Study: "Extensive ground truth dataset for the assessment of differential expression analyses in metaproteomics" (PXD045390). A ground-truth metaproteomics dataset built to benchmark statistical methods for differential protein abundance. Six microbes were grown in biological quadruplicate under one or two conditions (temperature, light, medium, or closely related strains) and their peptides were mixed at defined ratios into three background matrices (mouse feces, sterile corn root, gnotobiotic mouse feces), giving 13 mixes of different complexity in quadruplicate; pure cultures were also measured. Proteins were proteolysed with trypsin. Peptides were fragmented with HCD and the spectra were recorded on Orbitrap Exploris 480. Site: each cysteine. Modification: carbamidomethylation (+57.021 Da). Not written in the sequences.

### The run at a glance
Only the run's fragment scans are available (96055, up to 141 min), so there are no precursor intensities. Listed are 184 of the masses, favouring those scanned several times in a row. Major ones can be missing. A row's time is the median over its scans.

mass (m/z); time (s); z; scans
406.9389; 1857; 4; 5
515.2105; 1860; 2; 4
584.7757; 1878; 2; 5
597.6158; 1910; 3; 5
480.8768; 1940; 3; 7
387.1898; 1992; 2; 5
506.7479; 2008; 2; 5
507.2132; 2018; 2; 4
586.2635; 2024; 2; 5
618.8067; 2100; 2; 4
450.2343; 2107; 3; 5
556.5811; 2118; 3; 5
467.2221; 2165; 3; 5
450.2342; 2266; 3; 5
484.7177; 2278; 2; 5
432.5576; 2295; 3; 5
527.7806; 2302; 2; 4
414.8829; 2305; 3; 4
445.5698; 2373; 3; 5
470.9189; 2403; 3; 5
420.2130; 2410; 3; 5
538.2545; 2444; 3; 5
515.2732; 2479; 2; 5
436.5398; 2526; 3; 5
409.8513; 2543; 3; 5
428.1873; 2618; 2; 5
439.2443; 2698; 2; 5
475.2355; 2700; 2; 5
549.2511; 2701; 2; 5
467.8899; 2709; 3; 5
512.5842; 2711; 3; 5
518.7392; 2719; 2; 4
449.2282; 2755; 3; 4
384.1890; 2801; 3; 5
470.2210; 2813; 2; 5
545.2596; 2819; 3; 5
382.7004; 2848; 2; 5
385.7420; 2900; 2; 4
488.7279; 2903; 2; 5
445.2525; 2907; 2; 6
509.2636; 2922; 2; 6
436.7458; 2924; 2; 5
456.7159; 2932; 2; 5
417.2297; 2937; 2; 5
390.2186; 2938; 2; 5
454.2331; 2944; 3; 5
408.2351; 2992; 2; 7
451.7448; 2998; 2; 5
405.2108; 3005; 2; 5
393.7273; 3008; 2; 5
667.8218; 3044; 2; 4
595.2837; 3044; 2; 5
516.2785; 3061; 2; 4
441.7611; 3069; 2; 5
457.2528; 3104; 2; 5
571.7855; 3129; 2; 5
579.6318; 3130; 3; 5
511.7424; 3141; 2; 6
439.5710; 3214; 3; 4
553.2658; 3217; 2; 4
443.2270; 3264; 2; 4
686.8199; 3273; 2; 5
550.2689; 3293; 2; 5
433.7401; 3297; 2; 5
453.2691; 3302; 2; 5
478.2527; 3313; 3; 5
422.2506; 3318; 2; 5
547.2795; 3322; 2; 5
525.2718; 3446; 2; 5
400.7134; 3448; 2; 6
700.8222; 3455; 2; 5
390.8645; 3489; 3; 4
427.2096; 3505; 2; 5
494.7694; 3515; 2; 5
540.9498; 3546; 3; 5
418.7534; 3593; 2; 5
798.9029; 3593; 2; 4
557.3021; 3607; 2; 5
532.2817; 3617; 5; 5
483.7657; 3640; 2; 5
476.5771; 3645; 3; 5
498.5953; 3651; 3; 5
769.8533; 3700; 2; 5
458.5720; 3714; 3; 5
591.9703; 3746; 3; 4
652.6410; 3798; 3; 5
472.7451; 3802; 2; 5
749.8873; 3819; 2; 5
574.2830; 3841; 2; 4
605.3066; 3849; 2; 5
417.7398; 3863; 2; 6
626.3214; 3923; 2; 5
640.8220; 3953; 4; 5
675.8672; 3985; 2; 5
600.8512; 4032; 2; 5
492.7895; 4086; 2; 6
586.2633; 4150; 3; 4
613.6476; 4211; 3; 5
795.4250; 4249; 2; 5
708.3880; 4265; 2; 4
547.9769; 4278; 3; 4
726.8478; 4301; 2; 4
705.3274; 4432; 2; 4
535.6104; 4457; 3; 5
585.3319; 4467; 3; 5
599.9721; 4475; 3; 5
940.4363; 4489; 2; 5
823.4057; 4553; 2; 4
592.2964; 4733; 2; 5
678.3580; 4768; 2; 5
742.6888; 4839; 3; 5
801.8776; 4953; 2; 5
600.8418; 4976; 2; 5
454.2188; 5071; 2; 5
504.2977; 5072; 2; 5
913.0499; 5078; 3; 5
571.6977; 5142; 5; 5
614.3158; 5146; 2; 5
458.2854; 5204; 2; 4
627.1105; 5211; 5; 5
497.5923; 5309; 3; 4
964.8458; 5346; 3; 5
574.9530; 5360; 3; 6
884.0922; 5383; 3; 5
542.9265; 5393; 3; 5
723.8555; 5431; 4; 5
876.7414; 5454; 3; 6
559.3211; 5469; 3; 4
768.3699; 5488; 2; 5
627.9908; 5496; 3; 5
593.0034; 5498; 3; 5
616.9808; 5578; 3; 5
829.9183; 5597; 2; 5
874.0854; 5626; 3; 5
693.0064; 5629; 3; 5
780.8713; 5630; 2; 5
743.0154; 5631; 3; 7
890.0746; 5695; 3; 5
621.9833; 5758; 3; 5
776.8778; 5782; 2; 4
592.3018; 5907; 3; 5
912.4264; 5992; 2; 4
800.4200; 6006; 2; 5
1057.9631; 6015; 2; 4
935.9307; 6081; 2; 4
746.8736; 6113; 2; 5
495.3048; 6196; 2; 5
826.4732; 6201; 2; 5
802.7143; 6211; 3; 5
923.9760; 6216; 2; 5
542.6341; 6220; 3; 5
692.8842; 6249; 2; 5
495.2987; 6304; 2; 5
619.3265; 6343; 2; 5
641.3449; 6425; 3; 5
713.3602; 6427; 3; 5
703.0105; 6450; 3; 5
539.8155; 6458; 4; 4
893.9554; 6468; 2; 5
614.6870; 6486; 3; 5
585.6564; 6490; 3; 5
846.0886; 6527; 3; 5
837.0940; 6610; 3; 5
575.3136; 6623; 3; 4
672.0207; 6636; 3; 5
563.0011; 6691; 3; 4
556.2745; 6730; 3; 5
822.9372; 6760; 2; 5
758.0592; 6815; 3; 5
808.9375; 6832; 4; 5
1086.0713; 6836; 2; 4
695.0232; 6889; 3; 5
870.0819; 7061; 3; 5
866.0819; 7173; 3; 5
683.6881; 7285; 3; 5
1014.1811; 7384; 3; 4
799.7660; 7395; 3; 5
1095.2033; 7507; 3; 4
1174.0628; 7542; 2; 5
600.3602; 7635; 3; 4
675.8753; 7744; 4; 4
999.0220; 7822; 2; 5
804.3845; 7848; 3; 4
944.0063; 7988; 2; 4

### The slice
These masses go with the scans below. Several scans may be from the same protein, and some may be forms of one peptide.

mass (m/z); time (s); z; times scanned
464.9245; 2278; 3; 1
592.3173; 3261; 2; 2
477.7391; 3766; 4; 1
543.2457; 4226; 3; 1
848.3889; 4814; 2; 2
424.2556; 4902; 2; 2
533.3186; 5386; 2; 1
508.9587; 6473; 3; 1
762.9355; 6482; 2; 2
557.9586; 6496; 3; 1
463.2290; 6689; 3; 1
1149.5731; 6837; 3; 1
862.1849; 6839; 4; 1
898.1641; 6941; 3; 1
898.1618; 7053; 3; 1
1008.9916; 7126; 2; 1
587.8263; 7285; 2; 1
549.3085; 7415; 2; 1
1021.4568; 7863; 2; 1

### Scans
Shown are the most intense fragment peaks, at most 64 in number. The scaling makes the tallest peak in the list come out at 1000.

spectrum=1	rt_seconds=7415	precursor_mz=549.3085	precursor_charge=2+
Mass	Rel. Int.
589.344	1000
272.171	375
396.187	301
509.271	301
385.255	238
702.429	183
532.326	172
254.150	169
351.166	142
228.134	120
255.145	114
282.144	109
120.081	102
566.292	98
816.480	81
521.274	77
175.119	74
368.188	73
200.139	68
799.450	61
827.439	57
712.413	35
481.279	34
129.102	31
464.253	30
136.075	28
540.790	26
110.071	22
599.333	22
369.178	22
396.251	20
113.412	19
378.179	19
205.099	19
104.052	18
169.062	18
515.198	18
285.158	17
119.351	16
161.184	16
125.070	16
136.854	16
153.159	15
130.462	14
Labelled peaks: 120.08: imm. F; 169.06: b2; 175.12: y1; 200.14: int IN-CO; 205.10: int GF; 228.13: int IN; 254.15: a3; 255.15: y2-NH3; 272.17: y2; 282.14: b3; 378.18: b4-H2O; 385.26: y3; 396.19: b4; 481.28: a5; 509.27: b5; 532.33: y4; 540.79: p-NH3^2; 566.29: b6; 589.34: y5; 702.43: y6; 799.45: y7-NH3
Rank 1: [Gln->pyro-Glu]-QGINLGFLPR (99%)

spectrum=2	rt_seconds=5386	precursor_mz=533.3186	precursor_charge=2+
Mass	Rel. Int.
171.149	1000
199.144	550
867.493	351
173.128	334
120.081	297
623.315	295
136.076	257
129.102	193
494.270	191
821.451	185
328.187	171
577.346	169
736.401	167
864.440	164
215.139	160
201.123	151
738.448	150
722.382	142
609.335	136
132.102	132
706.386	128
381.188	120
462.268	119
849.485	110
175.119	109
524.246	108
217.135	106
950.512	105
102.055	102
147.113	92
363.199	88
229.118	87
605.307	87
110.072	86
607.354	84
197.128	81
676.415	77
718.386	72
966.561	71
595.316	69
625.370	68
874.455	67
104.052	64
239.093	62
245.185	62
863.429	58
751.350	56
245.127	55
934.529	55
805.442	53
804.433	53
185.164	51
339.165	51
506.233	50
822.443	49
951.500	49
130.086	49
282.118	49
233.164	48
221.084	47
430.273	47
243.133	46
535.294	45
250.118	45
Labelled peaks: 102.06: imm. E; 110.07: imm. H; 132.10: y1; 171.15: a2; 199.14: b2; 245.19: y2; 282.12: int GSH; 328.19: b3; 381.19: int GSHV; 607.35: y6-H2O; 625.37: y6; 722.38: b7; 738.45: y7; 821.45: b8; 849.49: y8-H2O; 867.49: y8; 934.53: b9; 966.56: y9
Rank 1: VVELGSHVII (99%)
Probably mixed in: ELNYKPFPFVTSR, 3+, precursor 533.28. Ions: 175.12: y1; 243.13: b2; 363.20: y3; 462.27: y4; 609.34: y5; 706.39: y6; 950.51: y8

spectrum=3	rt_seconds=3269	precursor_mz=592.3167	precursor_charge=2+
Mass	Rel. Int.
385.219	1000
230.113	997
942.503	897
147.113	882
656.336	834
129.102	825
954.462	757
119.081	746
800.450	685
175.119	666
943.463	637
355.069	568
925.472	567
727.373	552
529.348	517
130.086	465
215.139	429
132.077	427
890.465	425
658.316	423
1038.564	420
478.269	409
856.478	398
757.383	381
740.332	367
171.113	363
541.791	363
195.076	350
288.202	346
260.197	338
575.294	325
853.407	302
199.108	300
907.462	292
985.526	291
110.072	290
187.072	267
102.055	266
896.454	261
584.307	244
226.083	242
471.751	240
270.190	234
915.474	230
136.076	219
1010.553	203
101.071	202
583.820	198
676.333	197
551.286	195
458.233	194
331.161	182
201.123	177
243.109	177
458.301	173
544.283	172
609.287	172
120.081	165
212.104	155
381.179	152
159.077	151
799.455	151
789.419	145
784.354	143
Labelled peaks: 102.06: imm. E; 110.07: imm. H; 120.08: imm. F; 171.11: a2; 175.12: y1; 199.11: b2; 541.79: y10^2; 799.46: y7; 856.48: y8; 985.53: y9
Rank 1: TPEGGAVLFHR (90%)
Probably mixed in: TQTLMEVSM[Oxidation]K, 2+, precursor 592.29. Ions: 147.11: y1; 230.11: b2; 331.16: b3; 381.18: y3; 609.29: y5; 740.33: y6; 954.46: y8

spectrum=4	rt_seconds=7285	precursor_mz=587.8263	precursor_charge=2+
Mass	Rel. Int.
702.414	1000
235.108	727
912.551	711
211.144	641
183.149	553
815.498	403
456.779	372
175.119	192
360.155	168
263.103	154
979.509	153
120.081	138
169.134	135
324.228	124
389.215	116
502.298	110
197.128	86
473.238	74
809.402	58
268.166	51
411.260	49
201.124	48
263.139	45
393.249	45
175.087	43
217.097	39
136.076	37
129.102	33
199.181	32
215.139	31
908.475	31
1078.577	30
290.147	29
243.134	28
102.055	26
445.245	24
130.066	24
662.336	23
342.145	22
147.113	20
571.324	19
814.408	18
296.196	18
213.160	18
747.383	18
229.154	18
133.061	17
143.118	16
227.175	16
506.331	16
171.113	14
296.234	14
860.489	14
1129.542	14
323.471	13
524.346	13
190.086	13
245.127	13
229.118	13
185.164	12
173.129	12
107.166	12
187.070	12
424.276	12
Labelled peaks: 120.08: imm. F; 173.13: int IS-CO; 175.12: y1; 183.15: int PL-CO; 185.16: int IV-CO; 199.18: int LI-CO; 201.12: int IS; 211.14: int PL; 213.16: int IV; 227.18: int LI; 235.11: a2; 245.13: int FP; 263.10: b2; 290.15: y2; 324.23: int PLI; 342.15: b3-H2O; 360.16: b3; 389.22: y3; 411.26: int PLIS; 445.25: a4; 456.78: y8^2; 473.24: b4; 502.30: y4; 524.35: int PLISI; 571.32: y5-H2O; 702.41: y6; 815.50: y7; 912.55: y8
Rank 1: DFPLISIVDR (98%)

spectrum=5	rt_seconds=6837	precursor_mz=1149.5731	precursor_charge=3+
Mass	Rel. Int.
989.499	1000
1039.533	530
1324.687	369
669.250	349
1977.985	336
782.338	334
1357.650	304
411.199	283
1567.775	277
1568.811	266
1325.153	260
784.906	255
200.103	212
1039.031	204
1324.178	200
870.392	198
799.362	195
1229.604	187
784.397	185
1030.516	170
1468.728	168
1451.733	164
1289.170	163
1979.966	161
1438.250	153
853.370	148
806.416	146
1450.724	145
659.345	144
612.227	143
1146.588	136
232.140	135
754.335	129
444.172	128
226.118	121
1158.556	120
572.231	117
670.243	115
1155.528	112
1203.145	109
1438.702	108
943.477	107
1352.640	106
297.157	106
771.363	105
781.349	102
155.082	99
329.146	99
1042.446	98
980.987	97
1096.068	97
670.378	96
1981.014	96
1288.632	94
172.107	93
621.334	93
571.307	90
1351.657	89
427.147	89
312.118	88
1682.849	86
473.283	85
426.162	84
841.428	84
Labelled peaks: 172.11: a2; 200.10: b2; 226.12: int PQ; 232.14: y2; 297.16: int PQA; 312.12: b3-NH3; 329.15: b3; 411.20: int PQAN; 426.16: b4-H2O; 427.15: b4-NH3; 444.17: b4; 473.28: y4; 572.23: b5; 612.23: b6-NH3; 621.33: int PQANPI; 659.35: y6; 669.25: b7-NH3; 771.36: a8; 781.35: b8-H2O; 782.34: b8-NH3; 784.40: y15^2; 784.91: y15^2 iso1; 799.36: b8; 806.42: y7; 841.43: y16^2; 853.37: b9-NH3; 870.39: b9; 943.48: y8; 980.99: y19-NH3^2; 989.50: y19^2; 1030.52: y9; 1039.03: y20^2; 1039.53: y20^2 iso1; 1042.45: b11; 1155.53: b12; 1158.56: y10; 1229.60: y11; 1324.18: y26^2; 1324.69: y26^2 iso1; 1351.66: b14-H2O; 1352.64: b14-NH3; 1357.65: y13; 1450.72: b15-H2O; 1451.73: b15-H2O iso1; 1468.73: b15; 1977.99: y19
Rank 1: QAEDQGGIAGDITIVPQANPIGAAQSHFGELQGR as its M+1 isotope (40%) or QAEDQGGIAGDITIVPQAN[Deamidated]PIGAAQSHFGELQGR (5%) or something unlisted (55%)

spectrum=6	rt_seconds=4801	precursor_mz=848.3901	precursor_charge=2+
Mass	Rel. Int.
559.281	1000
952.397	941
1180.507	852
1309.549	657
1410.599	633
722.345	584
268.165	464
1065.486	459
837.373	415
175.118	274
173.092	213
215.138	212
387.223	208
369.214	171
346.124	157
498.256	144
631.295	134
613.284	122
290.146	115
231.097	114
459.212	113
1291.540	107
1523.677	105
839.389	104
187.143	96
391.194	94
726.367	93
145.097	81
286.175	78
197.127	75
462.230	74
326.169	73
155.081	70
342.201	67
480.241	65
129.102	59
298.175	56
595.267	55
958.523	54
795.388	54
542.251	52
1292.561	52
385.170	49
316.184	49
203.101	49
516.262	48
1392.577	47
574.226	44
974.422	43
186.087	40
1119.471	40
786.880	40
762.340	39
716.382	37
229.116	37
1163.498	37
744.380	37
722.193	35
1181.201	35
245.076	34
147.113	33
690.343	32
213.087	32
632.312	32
Labelled peaks: 145.10: a2; 155.08: b2-H2O; 173.09: b2; 175.12: y1; 187.14: int TL-CO; 197.13: int TL-H2O; 203.10: int TE-CO; 213.09: int TE-H2O; 215.14: int TL; 229.12: int DL; 231.10: int TE; 245.08: int ED; 268.17: b3-H2O; 286.18: b3; 290.15: y2; 298.18: int TLT-H2O; 316.18: int TLT; 346.12: int TED; 369.21: b4-H2O; 385.17: int PATD; 387.22: b4; 391.19: y3; 462.23: y4; 498.26: b5-H2O; 516.26: b5; 542.25: y5-NH3; 559.28: y5; 613.28: b6-H2O; 631.30: b6; 716.38: a7; 722.35: y6; 726.37: b7-H2O; 744.38: b7; 762.34: y13^2; 837.37: y7; 839.39: p-H2O^2; 952.40: y8; 974.42: b9; 1065.49: y9; 1119.47: b10-H2O; 1180.51: y10; 1291.54: y11-H2O; 1309.55: y11; 1392.58: y12-H2O; 1410.60: y12; 1523.68: y13
Rank 1: ATLTEDLDDYPATDR (99%)

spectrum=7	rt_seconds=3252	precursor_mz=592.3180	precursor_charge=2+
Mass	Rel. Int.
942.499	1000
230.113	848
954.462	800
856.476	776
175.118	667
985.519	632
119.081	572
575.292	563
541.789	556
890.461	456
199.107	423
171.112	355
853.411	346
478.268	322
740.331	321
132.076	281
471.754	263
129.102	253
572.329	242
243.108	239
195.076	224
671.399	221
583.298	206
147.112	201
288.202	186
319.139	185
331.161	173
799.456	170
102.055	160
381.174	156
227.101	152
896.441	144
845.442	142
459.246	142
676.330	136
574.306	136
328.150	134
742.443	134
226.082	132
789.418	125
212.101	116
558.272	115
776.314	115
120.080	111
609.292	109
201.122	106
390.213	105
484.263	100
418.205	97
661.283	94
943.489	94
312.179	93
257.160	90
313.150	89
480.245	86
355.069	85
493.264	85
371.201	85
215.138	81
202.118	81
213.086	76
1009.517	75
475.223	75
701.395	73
Same precursor as scan 3 and at about the same time. Recurring here: scan 3's b2, y1, y7, y8, y9 and y10^2.
Labelled peaks: 102.06: imm. E; 120.08: imm. F; 171.11: a2; 175.12: y1; 199.11: b2; 312.18: y2; 328.15: b3; 459.25: y3; 484.26: y9-H2O^2; 493.26: y9^2; 541.79: y10^2; 572.33: y4; 671.40: y5; 742.44: y6; 799.46: y7; 856.48: y8; 985.52: y9; 1009.52: b10
Rank 1: TPEGGAVLFHR (99%)
Probably mixed in: TQTLMEVSM[Oxidation]K, 2+, precursor 592.29. Ions: 147.11: y1; 230.11: b2; 331.16: b3; 480.25: y4; 609.29: y5; 740.33: y6; 853.41: y7; 954.46: y8

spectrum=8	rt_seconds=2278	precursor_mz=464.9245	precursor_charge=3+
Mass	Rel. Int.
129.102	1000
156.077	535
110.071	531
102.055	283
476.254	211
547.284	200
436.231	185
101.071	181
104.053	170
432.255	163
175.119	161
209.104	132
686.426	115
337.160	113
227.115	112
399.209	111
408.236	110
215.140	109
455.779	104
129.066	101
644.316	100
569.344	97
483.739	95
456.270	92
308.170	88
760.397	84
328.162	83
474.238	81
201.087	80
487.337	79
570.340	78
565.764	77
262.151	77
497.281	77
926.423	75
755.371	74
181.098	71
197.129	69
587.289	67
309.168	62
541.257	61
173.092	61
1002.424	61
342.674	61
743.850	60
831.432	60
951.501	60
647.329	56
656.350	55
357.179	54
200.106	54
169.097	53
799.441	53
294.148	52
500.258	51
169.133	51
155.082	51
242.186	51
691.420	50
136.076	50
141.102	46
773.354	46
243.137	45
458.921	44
Labelled peaks: 102.06: a1; 110.07: imm. H; 173.09: a2; 175.12: y1; 201.09: b2; 308.17: int VAH; 342.67: y6^2; 432.26: y4; 458.92: p-H2O^3; 476.25: y9^2; 547.28: y5; 691.42: b7-H2O; 755.37: y7; 951.50: y9
Rank 1: EALKPVAHDGVTR (99%)
Probably mixed in: MKLNEIKDNEGSTHSR, 4+, precursor 465.48. Ions: 262.15: y2; 399.21: y3; 500.26: y4; 587.29: y5; 773.35: y7; 1002.42: y9

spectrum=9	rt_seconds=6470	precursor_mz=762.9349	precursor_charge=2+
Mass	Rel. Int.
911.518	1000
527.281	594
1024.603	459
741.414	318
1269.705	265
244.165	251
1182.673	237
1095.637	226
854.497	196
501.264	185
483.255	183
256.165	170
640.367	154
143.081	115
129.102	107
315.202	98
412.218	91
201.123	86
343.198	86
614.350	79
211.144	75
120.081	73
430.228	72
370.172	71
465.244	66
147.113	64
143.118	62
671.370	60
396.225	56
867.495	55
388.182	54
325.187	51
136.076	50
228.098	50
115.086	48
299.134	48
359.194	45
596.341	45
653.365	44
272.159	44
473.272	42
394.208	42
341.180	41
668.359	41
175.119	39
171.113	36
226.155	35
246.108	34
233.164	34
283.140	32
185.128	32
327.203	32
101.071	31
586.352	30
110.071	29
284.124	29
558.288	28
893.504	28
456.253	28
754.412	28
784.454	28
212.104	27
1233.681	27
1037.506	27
Labelled peaks: 115.09: a2; 129.10: y1-H2O; 143.08: b2; 143.12: int LG-CO; 147.11: y1; 171.11: int LG; 185.13: int AL; 201.12: int LS; 211.14: int LP; 226.16: y2-H2O; 228.10: int SSA-H2O; 244.17: y2; 246.11: int SSA; 256.17: b3; 272.16: int ALS; 284.12: int PDA; 315.20: y3; 325.19: b4-H2O; 343.20: b4; 359.19: int ALSS; 412.22: b5-H2O; 430.23: b5; 473.27: a6; 483.26: b6-H2O; 501.26: b6; 527.28: y5; 586.35: a7; 596.34: b7-H2O; 614.35: b7; 640.37: y6; 653.37: b8-H2O; 671.37: b8; 741.41: y7; 784.45: b9; 854.50: y8; 867.50: b10-H2O; 893.50: y9-H2O; 911.52: y9; 1024.60: y10; 1095.64: b12; 1182.67: y12; 1269.71: y13
Rank 1: AALSSALGLTLPDAPK (99%)

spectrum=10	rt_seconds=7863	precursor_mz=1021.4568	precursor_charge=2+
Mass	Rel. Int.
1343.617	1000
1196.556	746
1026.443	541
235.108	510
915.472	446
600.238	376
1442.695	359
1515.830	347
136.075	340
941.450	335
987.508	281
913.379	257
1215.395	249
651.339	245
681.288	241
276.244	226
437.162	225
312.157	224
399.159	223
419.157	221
Labelled peaks: 136.08: imm. Y; 235.11: b2; 399.16: y4; 419.16: b4-H2O; 437.16: b4; 600.24: b5; 681.29: b6-H2O; 913.38: y9; 1026.44: y10; 1196.56: y12; 1343.62: y13; 1442.70: y14
Rank 1: SFSDYVFGLLNEAAEDAGH (90%)

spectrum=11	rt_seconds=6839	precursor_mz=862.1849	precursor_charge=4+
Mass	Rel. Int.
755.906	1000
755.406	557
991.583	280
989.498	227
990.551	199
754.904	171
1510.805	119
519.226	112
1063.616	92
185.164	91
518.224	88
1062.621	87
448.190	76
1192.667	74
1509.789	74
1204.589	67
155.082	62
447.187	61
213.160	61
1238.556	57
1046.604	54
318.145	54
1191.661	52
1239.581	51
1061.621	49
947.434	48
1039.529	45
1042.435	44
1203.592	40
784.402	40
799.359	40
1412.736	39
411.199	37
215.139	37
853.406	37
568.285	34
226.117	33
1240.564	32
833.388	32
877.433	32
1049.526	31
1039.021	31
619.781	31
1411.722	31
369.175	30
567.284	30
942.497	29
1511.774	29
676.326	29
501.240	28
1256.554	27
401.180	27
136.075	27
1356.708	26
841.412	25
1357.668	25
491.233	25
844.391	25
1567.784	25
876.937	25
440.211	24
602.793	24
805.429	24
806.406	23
Labelled peaks: 784.40: y15^2; 799.36: b8; 806.41: y7; 841.41: y16^2; 876.94: y17^2; 877.43: y17^2 iso1; 989.50: y19^2; 1039.02: y20^2; 1039.53: y20^2 iso1; 1042.44: b11; 1238.56: b13-H2O; 1256.55: b13; 1357.67: y13; 1567.78: y15
Rank 1: QAEDQGGIAGDITIVPQANPIGAAQSHFGELQGR (90%)

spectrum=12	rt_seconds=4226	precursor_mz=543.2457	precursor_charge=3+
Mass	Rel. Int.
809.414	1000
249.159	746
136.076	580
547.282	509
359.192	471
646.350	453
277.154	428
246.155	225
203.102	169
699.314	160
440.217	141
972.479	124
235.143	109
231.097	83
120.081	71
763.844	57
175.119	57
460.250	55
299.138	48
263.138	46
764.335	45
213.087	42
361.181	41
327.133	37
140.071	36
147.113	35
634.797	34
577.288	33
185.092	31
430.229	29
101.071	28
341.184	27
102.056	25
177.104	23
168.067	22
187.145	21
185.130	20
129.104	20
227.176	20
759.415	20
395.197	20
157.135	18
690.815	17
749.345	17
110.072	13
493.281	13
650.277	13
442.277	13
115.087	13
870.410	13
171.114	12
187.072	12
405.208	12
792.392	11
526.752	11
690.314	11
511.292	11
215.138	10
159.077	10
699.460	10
Labelled peaks: 102.06: imm. E; 120.08: imm. F; 175.12: y1; 203.10: a2; 213.09: b2-H2O; 231.10: b2; 526.75: y7^2; 577.29: y8^2; 634.80: y9^2; 650.28: y4; 690.31: y10-H2O^2; 690.82: y10-NH3^2; 699.31: y10^2; 749.35: y5; 763.84: y11^2
Rank 1: TEEDTFRVECWR (90%)
Probably mixed in: LYYVSVDAR, 2+, precursor 543.28. Ions: 246.16: y2; 277.15: b2; 361.18: y3; 440.22: b3; 460.25: y4; 547.28: y5; 646.35: y6; 809.41: y7; 972.48: y8

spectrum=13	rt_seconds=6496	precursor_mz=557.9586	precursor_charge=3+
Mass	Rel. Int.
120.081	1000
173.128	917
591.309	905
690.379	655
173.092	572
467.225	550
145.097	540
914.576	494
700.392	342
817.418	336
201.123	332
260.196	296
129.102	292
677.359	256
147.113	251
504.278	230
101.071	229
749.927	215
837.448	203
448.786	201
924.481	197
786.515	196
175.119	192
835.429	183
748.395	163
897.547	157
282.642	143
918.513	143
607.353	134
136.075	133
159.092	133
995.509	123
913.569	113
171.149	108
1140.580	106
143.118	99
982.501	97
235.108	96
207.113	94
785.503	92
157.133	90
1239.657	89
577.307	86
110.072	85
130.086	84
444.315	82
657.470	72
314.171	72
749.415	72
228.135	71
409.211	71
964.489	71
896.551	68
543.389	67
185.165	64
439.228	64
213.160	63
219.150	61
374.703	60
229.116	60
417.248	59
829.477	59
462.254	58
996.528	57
Labelled peaks: 110.07: imm. H; 120.08: imm. F; 173.13: int SI-CO; 175.12: y1; 201.12: int SI; 207.11: int SF-CO; 229.12: int DI; 235.11: int SF; 282.64: b5^2; 374.70: b7^2; 409.21: b8-H2O^2; 417.25: y3; 439.23: a4; 467.23: b4; 504.28: y4; 591.31: y5; 677.36: b6; 690.38: y6; 748.40: b7; 817.42: b8-H2O; 835.43: b8; 837.45: y7; 924.48: y8; 964.49: b9-H2O; 982.50: b9; 995.51: y9
Rank 1: HTDIPLASFVSSIER (99%)

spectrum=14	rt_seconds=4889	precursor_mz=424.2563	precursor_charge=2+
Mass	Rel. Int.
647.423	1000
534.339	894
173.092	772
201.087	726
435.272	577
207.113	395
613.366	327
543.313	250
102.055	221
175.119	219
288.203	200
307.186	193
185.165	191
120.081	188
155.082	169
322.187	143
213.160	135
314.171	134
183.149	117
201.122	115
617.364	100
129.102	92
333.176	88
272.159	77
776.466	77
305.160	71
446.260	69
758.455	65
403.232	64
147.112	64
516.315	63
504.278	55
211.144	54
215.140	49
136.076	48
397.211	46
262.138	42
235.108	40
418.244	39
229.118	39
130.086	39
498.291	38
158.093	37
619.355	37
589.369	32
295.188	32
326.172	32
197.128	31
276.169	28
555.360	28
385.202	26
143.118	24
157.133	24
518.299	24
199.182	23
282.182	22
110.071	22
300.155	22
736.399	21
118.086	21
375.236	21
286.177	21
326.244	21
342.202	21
Labelled peaks: 102.06: imm. E; 120.08: imm. F; 158.09: y1-NH3; 173.09: a2; 175.12: y1; 185.17: int IV-CO; 201.09: b2; 213.16: int IV; 286.18: a3; 305.16: y2-NH3; 314.17: b3; 322.19: y2; 326.24: int IVL; 342.20: int EIV; 418.24: y3-NH3; 435.27: y3; 534.34: y4; 647.42: y5; 758.46: y6-H2O; 776.47: y6
Rank 1: AEIVLFR (99%)
Probably mixed in: FKEVILPLADK, 3+, precursor 424.92. Ions: 147.11: y1; 262.14: y2; 276.17: b2; 333.18: y3; 446.26: y4; 504.28: b4; 543.31: y5; 617.36: b5

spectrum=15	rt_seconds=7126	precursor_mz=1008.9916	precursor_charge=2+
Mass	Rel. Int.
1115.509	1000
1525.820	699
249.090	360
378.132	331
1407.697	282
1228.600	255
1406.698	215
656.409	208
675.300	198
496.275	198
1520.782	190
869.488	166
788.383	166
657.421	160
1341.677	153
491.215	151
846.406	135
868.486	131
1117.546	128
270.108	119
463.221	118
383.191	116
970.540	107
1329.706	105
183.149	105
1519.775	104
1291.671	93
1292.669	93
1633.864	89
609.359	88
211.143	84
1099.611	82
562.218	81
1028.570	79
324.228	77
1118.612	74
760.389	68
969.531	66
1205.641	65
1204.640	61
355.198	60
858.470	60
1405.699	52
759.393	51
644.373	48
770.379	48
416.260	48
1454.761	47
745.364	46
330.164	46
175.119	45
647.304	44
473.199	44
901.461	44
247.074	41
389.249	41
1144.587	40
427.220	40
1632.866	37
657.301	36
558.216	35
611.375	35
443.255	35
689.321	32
Labelled peaks: 175.12: y1; 247.07: b2; 270.11: int PGD; 324.23: int IIP; 330.16: int SEI; 383.19: int IPGD; 562.22: b5; 647.30: a6; 675.30: b6; 745.36: y6; 760.39: a7; 770.38: b7-H2O; 788.38: b7; 846.41: y7; 901.46: b8; 1115.51: y10; 1228.60: y11; 1341.68: y12; 1454.76: y13
Rank 1: MDVSEIIIPGDTPGTEWR as its M+1 isotope (90%)

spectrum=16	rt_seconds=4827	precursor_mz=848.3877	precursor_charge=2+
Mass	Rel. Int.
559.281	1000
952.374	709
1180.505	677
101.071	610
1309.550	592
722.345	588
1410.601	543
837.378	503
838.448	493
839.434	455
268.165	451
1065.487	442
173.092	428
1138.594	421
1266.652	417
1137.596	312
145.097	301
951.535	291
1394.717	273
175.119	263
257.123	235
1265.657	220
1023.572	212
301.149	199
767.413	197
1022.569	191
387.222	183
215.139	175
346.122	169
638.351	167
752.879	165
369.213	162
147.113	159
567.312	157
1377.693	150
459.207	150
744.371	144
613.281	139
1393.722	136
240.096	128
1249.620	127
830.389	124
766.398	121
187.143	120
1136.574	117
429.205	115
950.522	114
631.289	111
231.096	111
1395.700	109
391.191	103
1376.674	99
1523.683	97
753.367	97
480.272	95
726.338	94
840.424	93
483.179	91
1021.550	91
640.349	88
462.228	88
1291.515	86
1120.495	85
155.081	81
Same precursor as scan 6 and at about the same time. Shared peaks include that scan's y5, y6, y7, y9, y10, y11, y12 and y13.
Labelled peaks: 145.10: a2; 155.08: b2-H2O; 173.09: b2; 175.12: y1; 187.14: int TL-CO; 215.14: int TL; 231.10: int TE; 268.17: b3-H2O; 346.12: int TED; 369.21: b4-H2O; 387.22: b4; 391.19: y3; 459.21: int LTED; 462.23: y4; 559.28: y5; 613.28: b6-H2O; 631.29: b6; 722.35: y6; 744.37: b7; 837.38: y7; 1065.49: y9; 1180.51: y10; 1309.55: y11; 1410.60: y12; 1523.68: y13
Rank 1: ATLTEDLDDYPATDR (99%)
Probably mixed in: TAQQQDALAQASSFVK, 2+, precursor 846.93. Ions: 147.11: y1; 301.15: b3; 429.21: b4; 567.31: y5; 638.35: y6; 950.52: y9

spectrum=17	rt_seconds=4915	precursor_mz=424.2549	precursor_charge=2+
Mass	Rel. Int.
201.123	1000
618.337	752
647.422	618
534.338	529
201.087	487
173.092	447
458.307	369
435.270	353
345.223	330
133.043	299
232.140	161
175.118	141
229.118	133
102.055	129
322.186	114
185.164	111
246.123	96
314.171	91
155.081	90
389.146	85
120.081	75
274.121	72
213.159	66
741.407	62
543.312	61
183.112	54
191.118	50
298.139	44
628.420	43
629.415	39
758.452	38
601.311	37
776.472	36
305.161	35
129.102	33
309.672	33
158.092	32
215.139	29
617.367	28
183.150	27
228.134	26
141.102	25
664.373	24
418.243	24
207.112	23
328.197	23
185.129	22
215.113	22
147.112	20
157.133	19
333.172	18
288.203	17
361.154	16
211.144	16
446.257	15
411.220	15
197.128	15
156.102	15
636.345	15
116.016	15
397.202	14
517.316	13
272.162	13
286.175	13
The same precursor as scan 14 and at about the same time. The peaks in common include scan 14's b2, b3, y1, y2, y3, y4, y5 and y6.
Labelled peaks: 102.06: imm. E; 120.08: imm. F; 158.09: y1-NH3; 173.09: a2; 175.12: y1; 201.09: b2; 286.18: a3; 305.16: y2-NH3; 314.17: b3; 322.19: y2; 418.24: y3-NH3; 435.27: y3; 517.32: y4-NH3; 534.34: y4; 647.42: y5; 758.45: y6-H2O; 776.47: y6
Rank 1: AEIVLFR (99%)
Probably mixed in: DLCLLGR, 2+, precursor 423.73. Ions: 229.12: b2; 232.14: y2; 345.22: y3; 389.15: b3; 458.31: y4; 618.34: y5

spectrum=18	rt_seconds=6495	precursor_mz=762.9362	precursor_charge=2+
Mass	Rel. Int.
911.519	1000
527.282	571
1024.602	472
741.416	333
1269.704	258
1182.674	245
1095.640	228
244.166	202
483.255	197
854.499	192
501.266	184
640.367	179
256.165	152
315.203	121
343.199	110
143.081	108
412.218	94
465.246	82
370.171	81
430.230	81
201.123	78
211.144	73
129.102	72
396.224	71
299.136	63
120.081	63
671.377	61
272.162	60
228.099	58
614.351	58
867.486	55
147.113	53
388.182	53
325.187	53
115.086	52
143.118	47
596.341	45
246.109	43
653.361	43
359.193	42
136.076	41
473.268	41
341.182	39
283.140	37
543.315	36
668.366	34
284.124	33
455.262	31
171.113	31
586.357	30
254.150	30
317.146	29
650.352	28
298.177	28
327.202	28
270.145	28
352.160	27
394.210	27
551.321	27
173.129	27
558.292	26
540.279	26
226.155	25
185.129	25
Same precursor as scan 9 and at about the same time. Recurring here: that scan's y5, y6, y7, y8, y9, y10, y12 and y13.
Labelled peaks: 115.09: a2; 129.10: y1-H2O; 143.08: b2; 143.12: int LG-CO; 147.11: y1; 171.11: int LG; 173.13: int LS-CO; 185.13: int AL; 201.12: int LS; 211.14: int LP; 226.16: y2-H2O; 228.10: int SSA-H2O; 244.17: y2; 246.11: int SSA; 254.15: int ALS-H2O; 256.17: b3; 272.16: int ALS; 284.12: int PDA; 298.18: y3-NH3; 315.20: y3; 325.19: b4-H2O; 343.20: b4; 359.19: int ALSS; 412.22: b5-H2O; 430.23: b5; 473.27: a6; 483.26: b6-H2O; 501.27: b6; 527.28: y5; 586.36: a7; 596.34: b7-H2O; 614.35: b7; 640.37: y6; 653.36: b8-H2O; 671.38: b8; 741.42: y7; 854.50: y8; 867.49: b10-H2O; 911.52: y9; 1024.60: y10; 1095.64: b12; 1182.67: y12; 1269.70: y13
Rank 1: AALSSALGLTLPDAPK (99%)

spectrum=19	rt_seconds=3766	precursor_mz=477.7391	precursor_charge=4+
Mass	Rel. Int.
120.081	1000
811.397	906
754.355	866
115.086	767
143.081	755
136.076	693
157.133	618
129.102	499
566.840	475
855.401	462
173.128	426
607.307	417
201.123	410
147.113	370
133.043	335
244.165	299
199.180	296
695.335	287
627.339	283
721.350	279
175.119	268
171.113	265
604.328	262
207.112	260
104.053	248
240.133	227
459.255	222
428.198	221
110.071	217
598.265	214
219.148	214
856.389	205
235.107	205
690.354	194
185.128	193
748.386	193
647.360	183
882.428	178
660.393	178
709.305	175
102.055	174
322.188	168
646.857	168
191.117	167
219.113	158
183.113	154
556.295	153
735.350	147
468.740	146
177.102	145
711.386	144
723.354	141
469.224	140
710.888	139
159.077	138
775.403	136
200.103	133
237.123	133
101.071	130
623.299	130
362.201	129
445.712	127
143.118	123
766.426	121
Labelled peaks: 101.07: imm. Q; 102.06: imm. E; 110.07: imm. H; 120.08: imm. F; 133.04: imm. C(cam); 171.11: a2; 175.12: y1; 322.19: y2; 459.26: y3; 556.30: y4; 566.84: y9^2; 646.86: y10^2; 647.36: y10^2 iso1; 710.89: y11^2; 711.39: y11^2 iso1; 766.43: y6; 775.40: y12^2
Rank 1: TPCEQCPLRPLPHFR (99%)

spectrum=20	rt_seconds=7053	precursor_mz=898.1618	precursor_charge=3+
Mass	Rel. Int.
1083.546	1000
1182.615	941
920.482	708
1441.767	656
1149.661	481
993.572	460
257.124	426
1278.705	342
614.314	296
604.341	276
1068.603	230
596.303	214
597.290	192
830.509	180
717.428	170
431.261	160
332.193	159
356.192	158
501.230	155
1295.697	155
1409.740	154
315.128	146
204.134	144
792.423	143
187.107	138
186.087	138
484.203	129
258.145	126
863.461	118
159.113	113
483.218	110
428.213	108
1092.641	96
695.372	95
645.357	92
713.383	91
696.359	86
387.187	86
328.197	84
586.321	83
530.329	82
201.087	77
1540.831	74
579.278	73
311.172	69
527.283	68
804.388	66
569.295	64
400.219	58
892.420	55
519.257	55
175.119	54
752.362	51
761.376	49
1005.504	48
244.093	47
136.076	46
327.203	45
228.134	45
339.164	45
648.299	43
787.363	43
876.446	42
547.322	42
Labelled peaks: 175.12: y1; 327.20: b4; 530.33: y4; 1068.60: y9; 1149.66: y10-H2O
Rank 1: GIVGDGKPAATVFSGPAVPLDNVEIIR (60%) or something unlisted (40%)
Probably mixed in: SVAENIVYGAFDVVQGK, 2+, precursor 898.46. Ions: 187.11: b2; 204.13: y2; 258.15: b3; 332.19: y3; 387.19: b4; 431.26: y4; 501.23: b5; 614.31: b6; 645.36: y6; 713.38: b7; 792.42: y7; 863.46: y8; 876.45: b8; 920.48: y9; 1083.55: y10; 1182.62: y11; 1295.70: y12; 1409.74: y13

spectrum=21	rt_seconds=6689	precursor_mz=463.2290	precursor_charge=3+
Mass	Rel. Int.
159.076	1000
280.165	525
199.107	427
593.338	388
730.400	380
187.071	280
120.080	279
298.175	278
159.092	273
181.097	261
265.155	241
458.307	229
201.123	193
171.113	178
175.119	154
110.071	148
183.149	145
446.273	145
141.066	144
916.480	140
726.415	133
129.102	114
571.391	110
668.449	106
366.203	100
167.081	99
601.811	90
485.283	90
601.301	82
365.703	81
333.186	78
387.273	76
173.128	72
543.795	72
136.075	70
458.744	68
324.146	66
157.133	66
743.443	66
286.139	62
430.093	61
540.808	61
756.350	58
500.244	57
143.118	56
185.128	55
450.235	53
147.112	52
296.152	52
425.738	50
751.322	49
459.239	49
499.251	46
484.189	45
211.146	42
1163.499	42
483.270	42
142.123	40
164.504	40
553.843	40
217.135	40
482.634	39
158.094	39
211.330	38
Labelled peaks: 110.07: imm. H; 120.08: imm. F; 143.12: int GL-CO; 158.09: y1-NH3; 159.08: a2; 159.09: imm. W; 171.11: int GL; 173.13: int LS-CO; 175.12: y1; 187.07: b2; 201.12: int LS; 286.14: int DGL; 296.15: int WH-CO; 324.15: int WH; 333.19: y3; 365.70: y6^2; 446.27: y4; 450.24: y7-NH3^2; 458.74: y7^2; 543.80: y9^2; 593.34: y5; 730.40: y6; 916.48: y7
Rank 1: DADGLWHFLSAR (99%)
Probably mixed in: RLDDILKEPVPLALVR, 4+, precursor 462.53. Ions: 387.27: y3; 458.31: y4; 500.24: b4; 571.39: y5; 668.45: y6; 726.42: b6

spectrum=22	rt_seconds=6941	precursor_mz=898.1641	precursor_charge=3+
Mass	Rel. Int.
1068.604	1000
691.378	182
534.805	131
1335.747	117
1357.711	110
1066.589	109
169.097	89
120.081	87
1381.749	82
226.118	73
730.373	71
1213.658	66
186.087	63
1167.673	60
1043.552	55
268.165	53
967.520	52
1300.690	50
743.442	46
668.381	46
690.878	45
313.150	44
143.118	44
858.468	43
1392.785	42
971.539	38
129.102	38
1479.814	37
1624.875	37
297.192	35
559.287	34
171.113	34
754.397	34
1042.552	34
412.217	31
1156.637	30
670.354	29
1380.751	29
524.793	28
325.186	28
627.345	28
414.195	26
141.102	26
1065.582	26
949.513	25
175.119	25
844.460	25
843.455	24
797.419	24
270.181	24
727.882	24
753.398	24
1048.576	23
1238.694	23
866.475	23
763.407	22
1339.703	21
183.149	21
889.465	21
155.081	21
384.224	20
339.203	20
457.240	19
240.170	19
Labelled peaks: 120.08: imm. F; 141.10: int PA-CO; 143.12: a2; 155.08: int GP; 169.10: int PA; 171.11: b2; 175.12: y1; 226.12: int GPA; 268.17: int PAV; 270.18: b3; 297.19: int KPA; 313.15: int SGPA; 325.19: int GPAV; 524.79: b12-H2O^2; 534.81: y9^2; 627.35: b7; 668.38: y12^2; 670.35: b15-H2O^2; 727.88: b16^2; 743.44: y6; 754.40: b17-H2O^2; 763.41: b17^2; 858.47: y7; 866.48: b10; 949.51: y18^2; 967.52: b11; 1048.58: b12-H2O; 1066.59: b12; 1068.60: y9; 1167.67: y10; 1213.66: b13; 1300.69: b14; 1339.70: b15-H2O; 1357.71: b15; 1392.79: y13; 1479.81: y14; 1624.88: b18
Rank 1: GIVGDGKPAATVFSGPAVPLDNVEIIR (99%)

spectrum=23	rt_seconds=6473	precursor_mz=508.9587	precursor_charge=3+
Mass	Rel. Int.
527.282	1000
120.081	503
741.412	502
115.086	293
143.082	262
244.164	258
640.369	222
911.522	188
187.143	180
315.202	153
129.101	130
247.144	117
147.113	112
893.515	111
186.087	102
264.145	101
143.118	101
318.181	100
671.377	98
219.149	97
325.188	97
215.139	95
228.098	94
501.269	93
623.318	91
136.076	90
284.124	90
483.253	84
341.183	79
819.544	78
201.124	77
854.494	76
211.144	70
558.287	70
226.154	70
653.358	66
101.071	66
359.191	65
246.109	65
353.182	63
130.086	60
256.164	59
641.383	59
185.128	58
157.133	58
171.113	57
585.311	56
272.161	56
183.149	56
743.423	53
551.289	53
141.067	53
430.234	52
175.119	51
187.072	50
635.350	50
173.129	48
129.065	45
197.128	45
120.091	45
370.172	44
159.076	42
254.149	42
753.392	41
The same neutral mass as scan 9, at another charge and at about the same time. Shared peaks include that scan's y1, y2, y3, y5, y6, y7, y8 and y9.
Labelled peaks: 115.09: a2; 129.10: y1-H2O; 130.09: y1-NH3; 141.07: int SA-H2O; 143.08: b2; 143.12: int LG-CO; 147.11: y1; 157.13: int AL-CO; 159.08: int SA; 171.11: int LG; 173.13: int LS-CO; 183.15: int LP-CO; 185.13: int AL; 187.07: int DA; 187.14: int LT-CO; 197.13: int LT-H2O; 201.12: int LS; 211.14: int LP; 215.14: int LT; 226.15: y2-H2O; 228.10: int SSA-H2O; 244.16: y2; 246.11: int SSA; 254.15: int ALS-H2O; 256.16: b3; 264.15: y5^2; 272.16: int ALS; 284.12: int PDA; 315.20: y3; 325.19: b4-H2O; 359.19: int ALSS; 430.23: b5; 483.25: b6-H2O; 501.27: b6; 527.28: y5; 635.35: y13^2; 640.37: y6; 653.36: b8-H2O; 671.38: b8; 741.41: y7; 854.49: y8; 893.52: y9-H2O; 911.52: y9
Rank 1: AALSSALGLTLPDAPK (99%)

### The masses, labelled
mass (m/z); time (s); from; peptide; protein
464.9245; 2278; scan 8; EALKPVAHDGVTR; kup1
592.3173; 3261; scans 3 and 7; TPEGGAVLFHR; Arginine catabolism protein (Q1MMM1)
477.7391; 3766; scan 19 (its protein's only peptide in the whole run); TPCEQCPLRPLPHFR; CRP/FNR family transcriptional regulator (Q1MJ52) (rests on one peptide)
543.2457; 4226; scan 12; TEEDTFRVECWR; soxG1
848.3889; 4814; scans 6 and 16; ATLTEDLDDYPATDR; Arginine catabolism protein (Q1MMM1)
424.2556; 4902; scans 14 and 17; AEIVLFR; soxG1
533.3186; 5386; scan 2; VVELGSHVII; kup1
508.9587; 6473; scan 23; AALSSALGLTLPDAPK; soxG1
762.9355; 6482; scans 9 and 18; AALSSALGLTLPDAPK; soxG1
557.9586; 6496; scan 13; HTDIPLASFVSSIER; kup1
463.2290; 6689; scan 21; DADGLWHFLSAR; Arginine catabolism protein (Q1MMM1)
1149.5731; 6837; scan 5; QAEDQGGIAGDITIVPQANPIGAAQSHFGELQGR as its M+1 isotope (only a guess); Arginine catabolism protein (Q1MMM1), if the peptide is right
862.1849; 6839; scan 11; QAEDQGGIAGDITIVPQANPIGAAQSHFGELQGR; Arginine catabolism protein (Q1MMM1)
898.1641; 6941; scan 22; GIVGDGKPAATVFSGPAVPLDNVEIIR; Arginine catabolism protein (Q1MMM1)
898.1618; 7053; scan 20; GIVGDGKPAATVFSGPAVPLDNVEIIR (uncertain); Arginine catabolism protein (Q1MMM1), if the peptide is right
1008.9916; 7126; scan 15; MDVSEIIIPGDTPGTEWR as its M+1 isotope; Arginine catabolism protein (Q1MMM1)
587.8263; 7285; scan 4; DFPLISIVDR; Arginine catabolism protein (Q1MMM1)
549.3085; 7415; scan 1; [Gln->pyro-Glu]-QGINLGFLPR; kup1
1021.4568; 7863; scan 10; SFSDYVFGLLNEAAEDAGH; soxG1

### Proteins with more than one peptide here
- Scans 1, 2, 8 and 13: 4 peptides of Probable potassium transport system protein Kup 1 (kup1, Q1MKT5, Rhizobium johnstonii). These scans cover residues 42-54, 321-330, 460-474 and 623-632 of its 632 residues.
- Scans 3, 4, 6, 7, 11, 15, 16, 21 and 22: 7 peptides of Arginine catabolism protein (RL0291, Q1MMM1, Rhizobium johnstonii). These scans cover residues 1-18, 60-93, 105-129 and 233-282 of its 353 residues. Scans 5 and 20 may belong here too.
- Scans 9, 10, 12, 14, 17, 18 and 23: 4 peptides of Sarcosine oxidase gamma subunit (soxG1, Q1MBS2, Rhizobium johnstonii). These scans cover residues 42-57 and 145-182 of its 182 residues.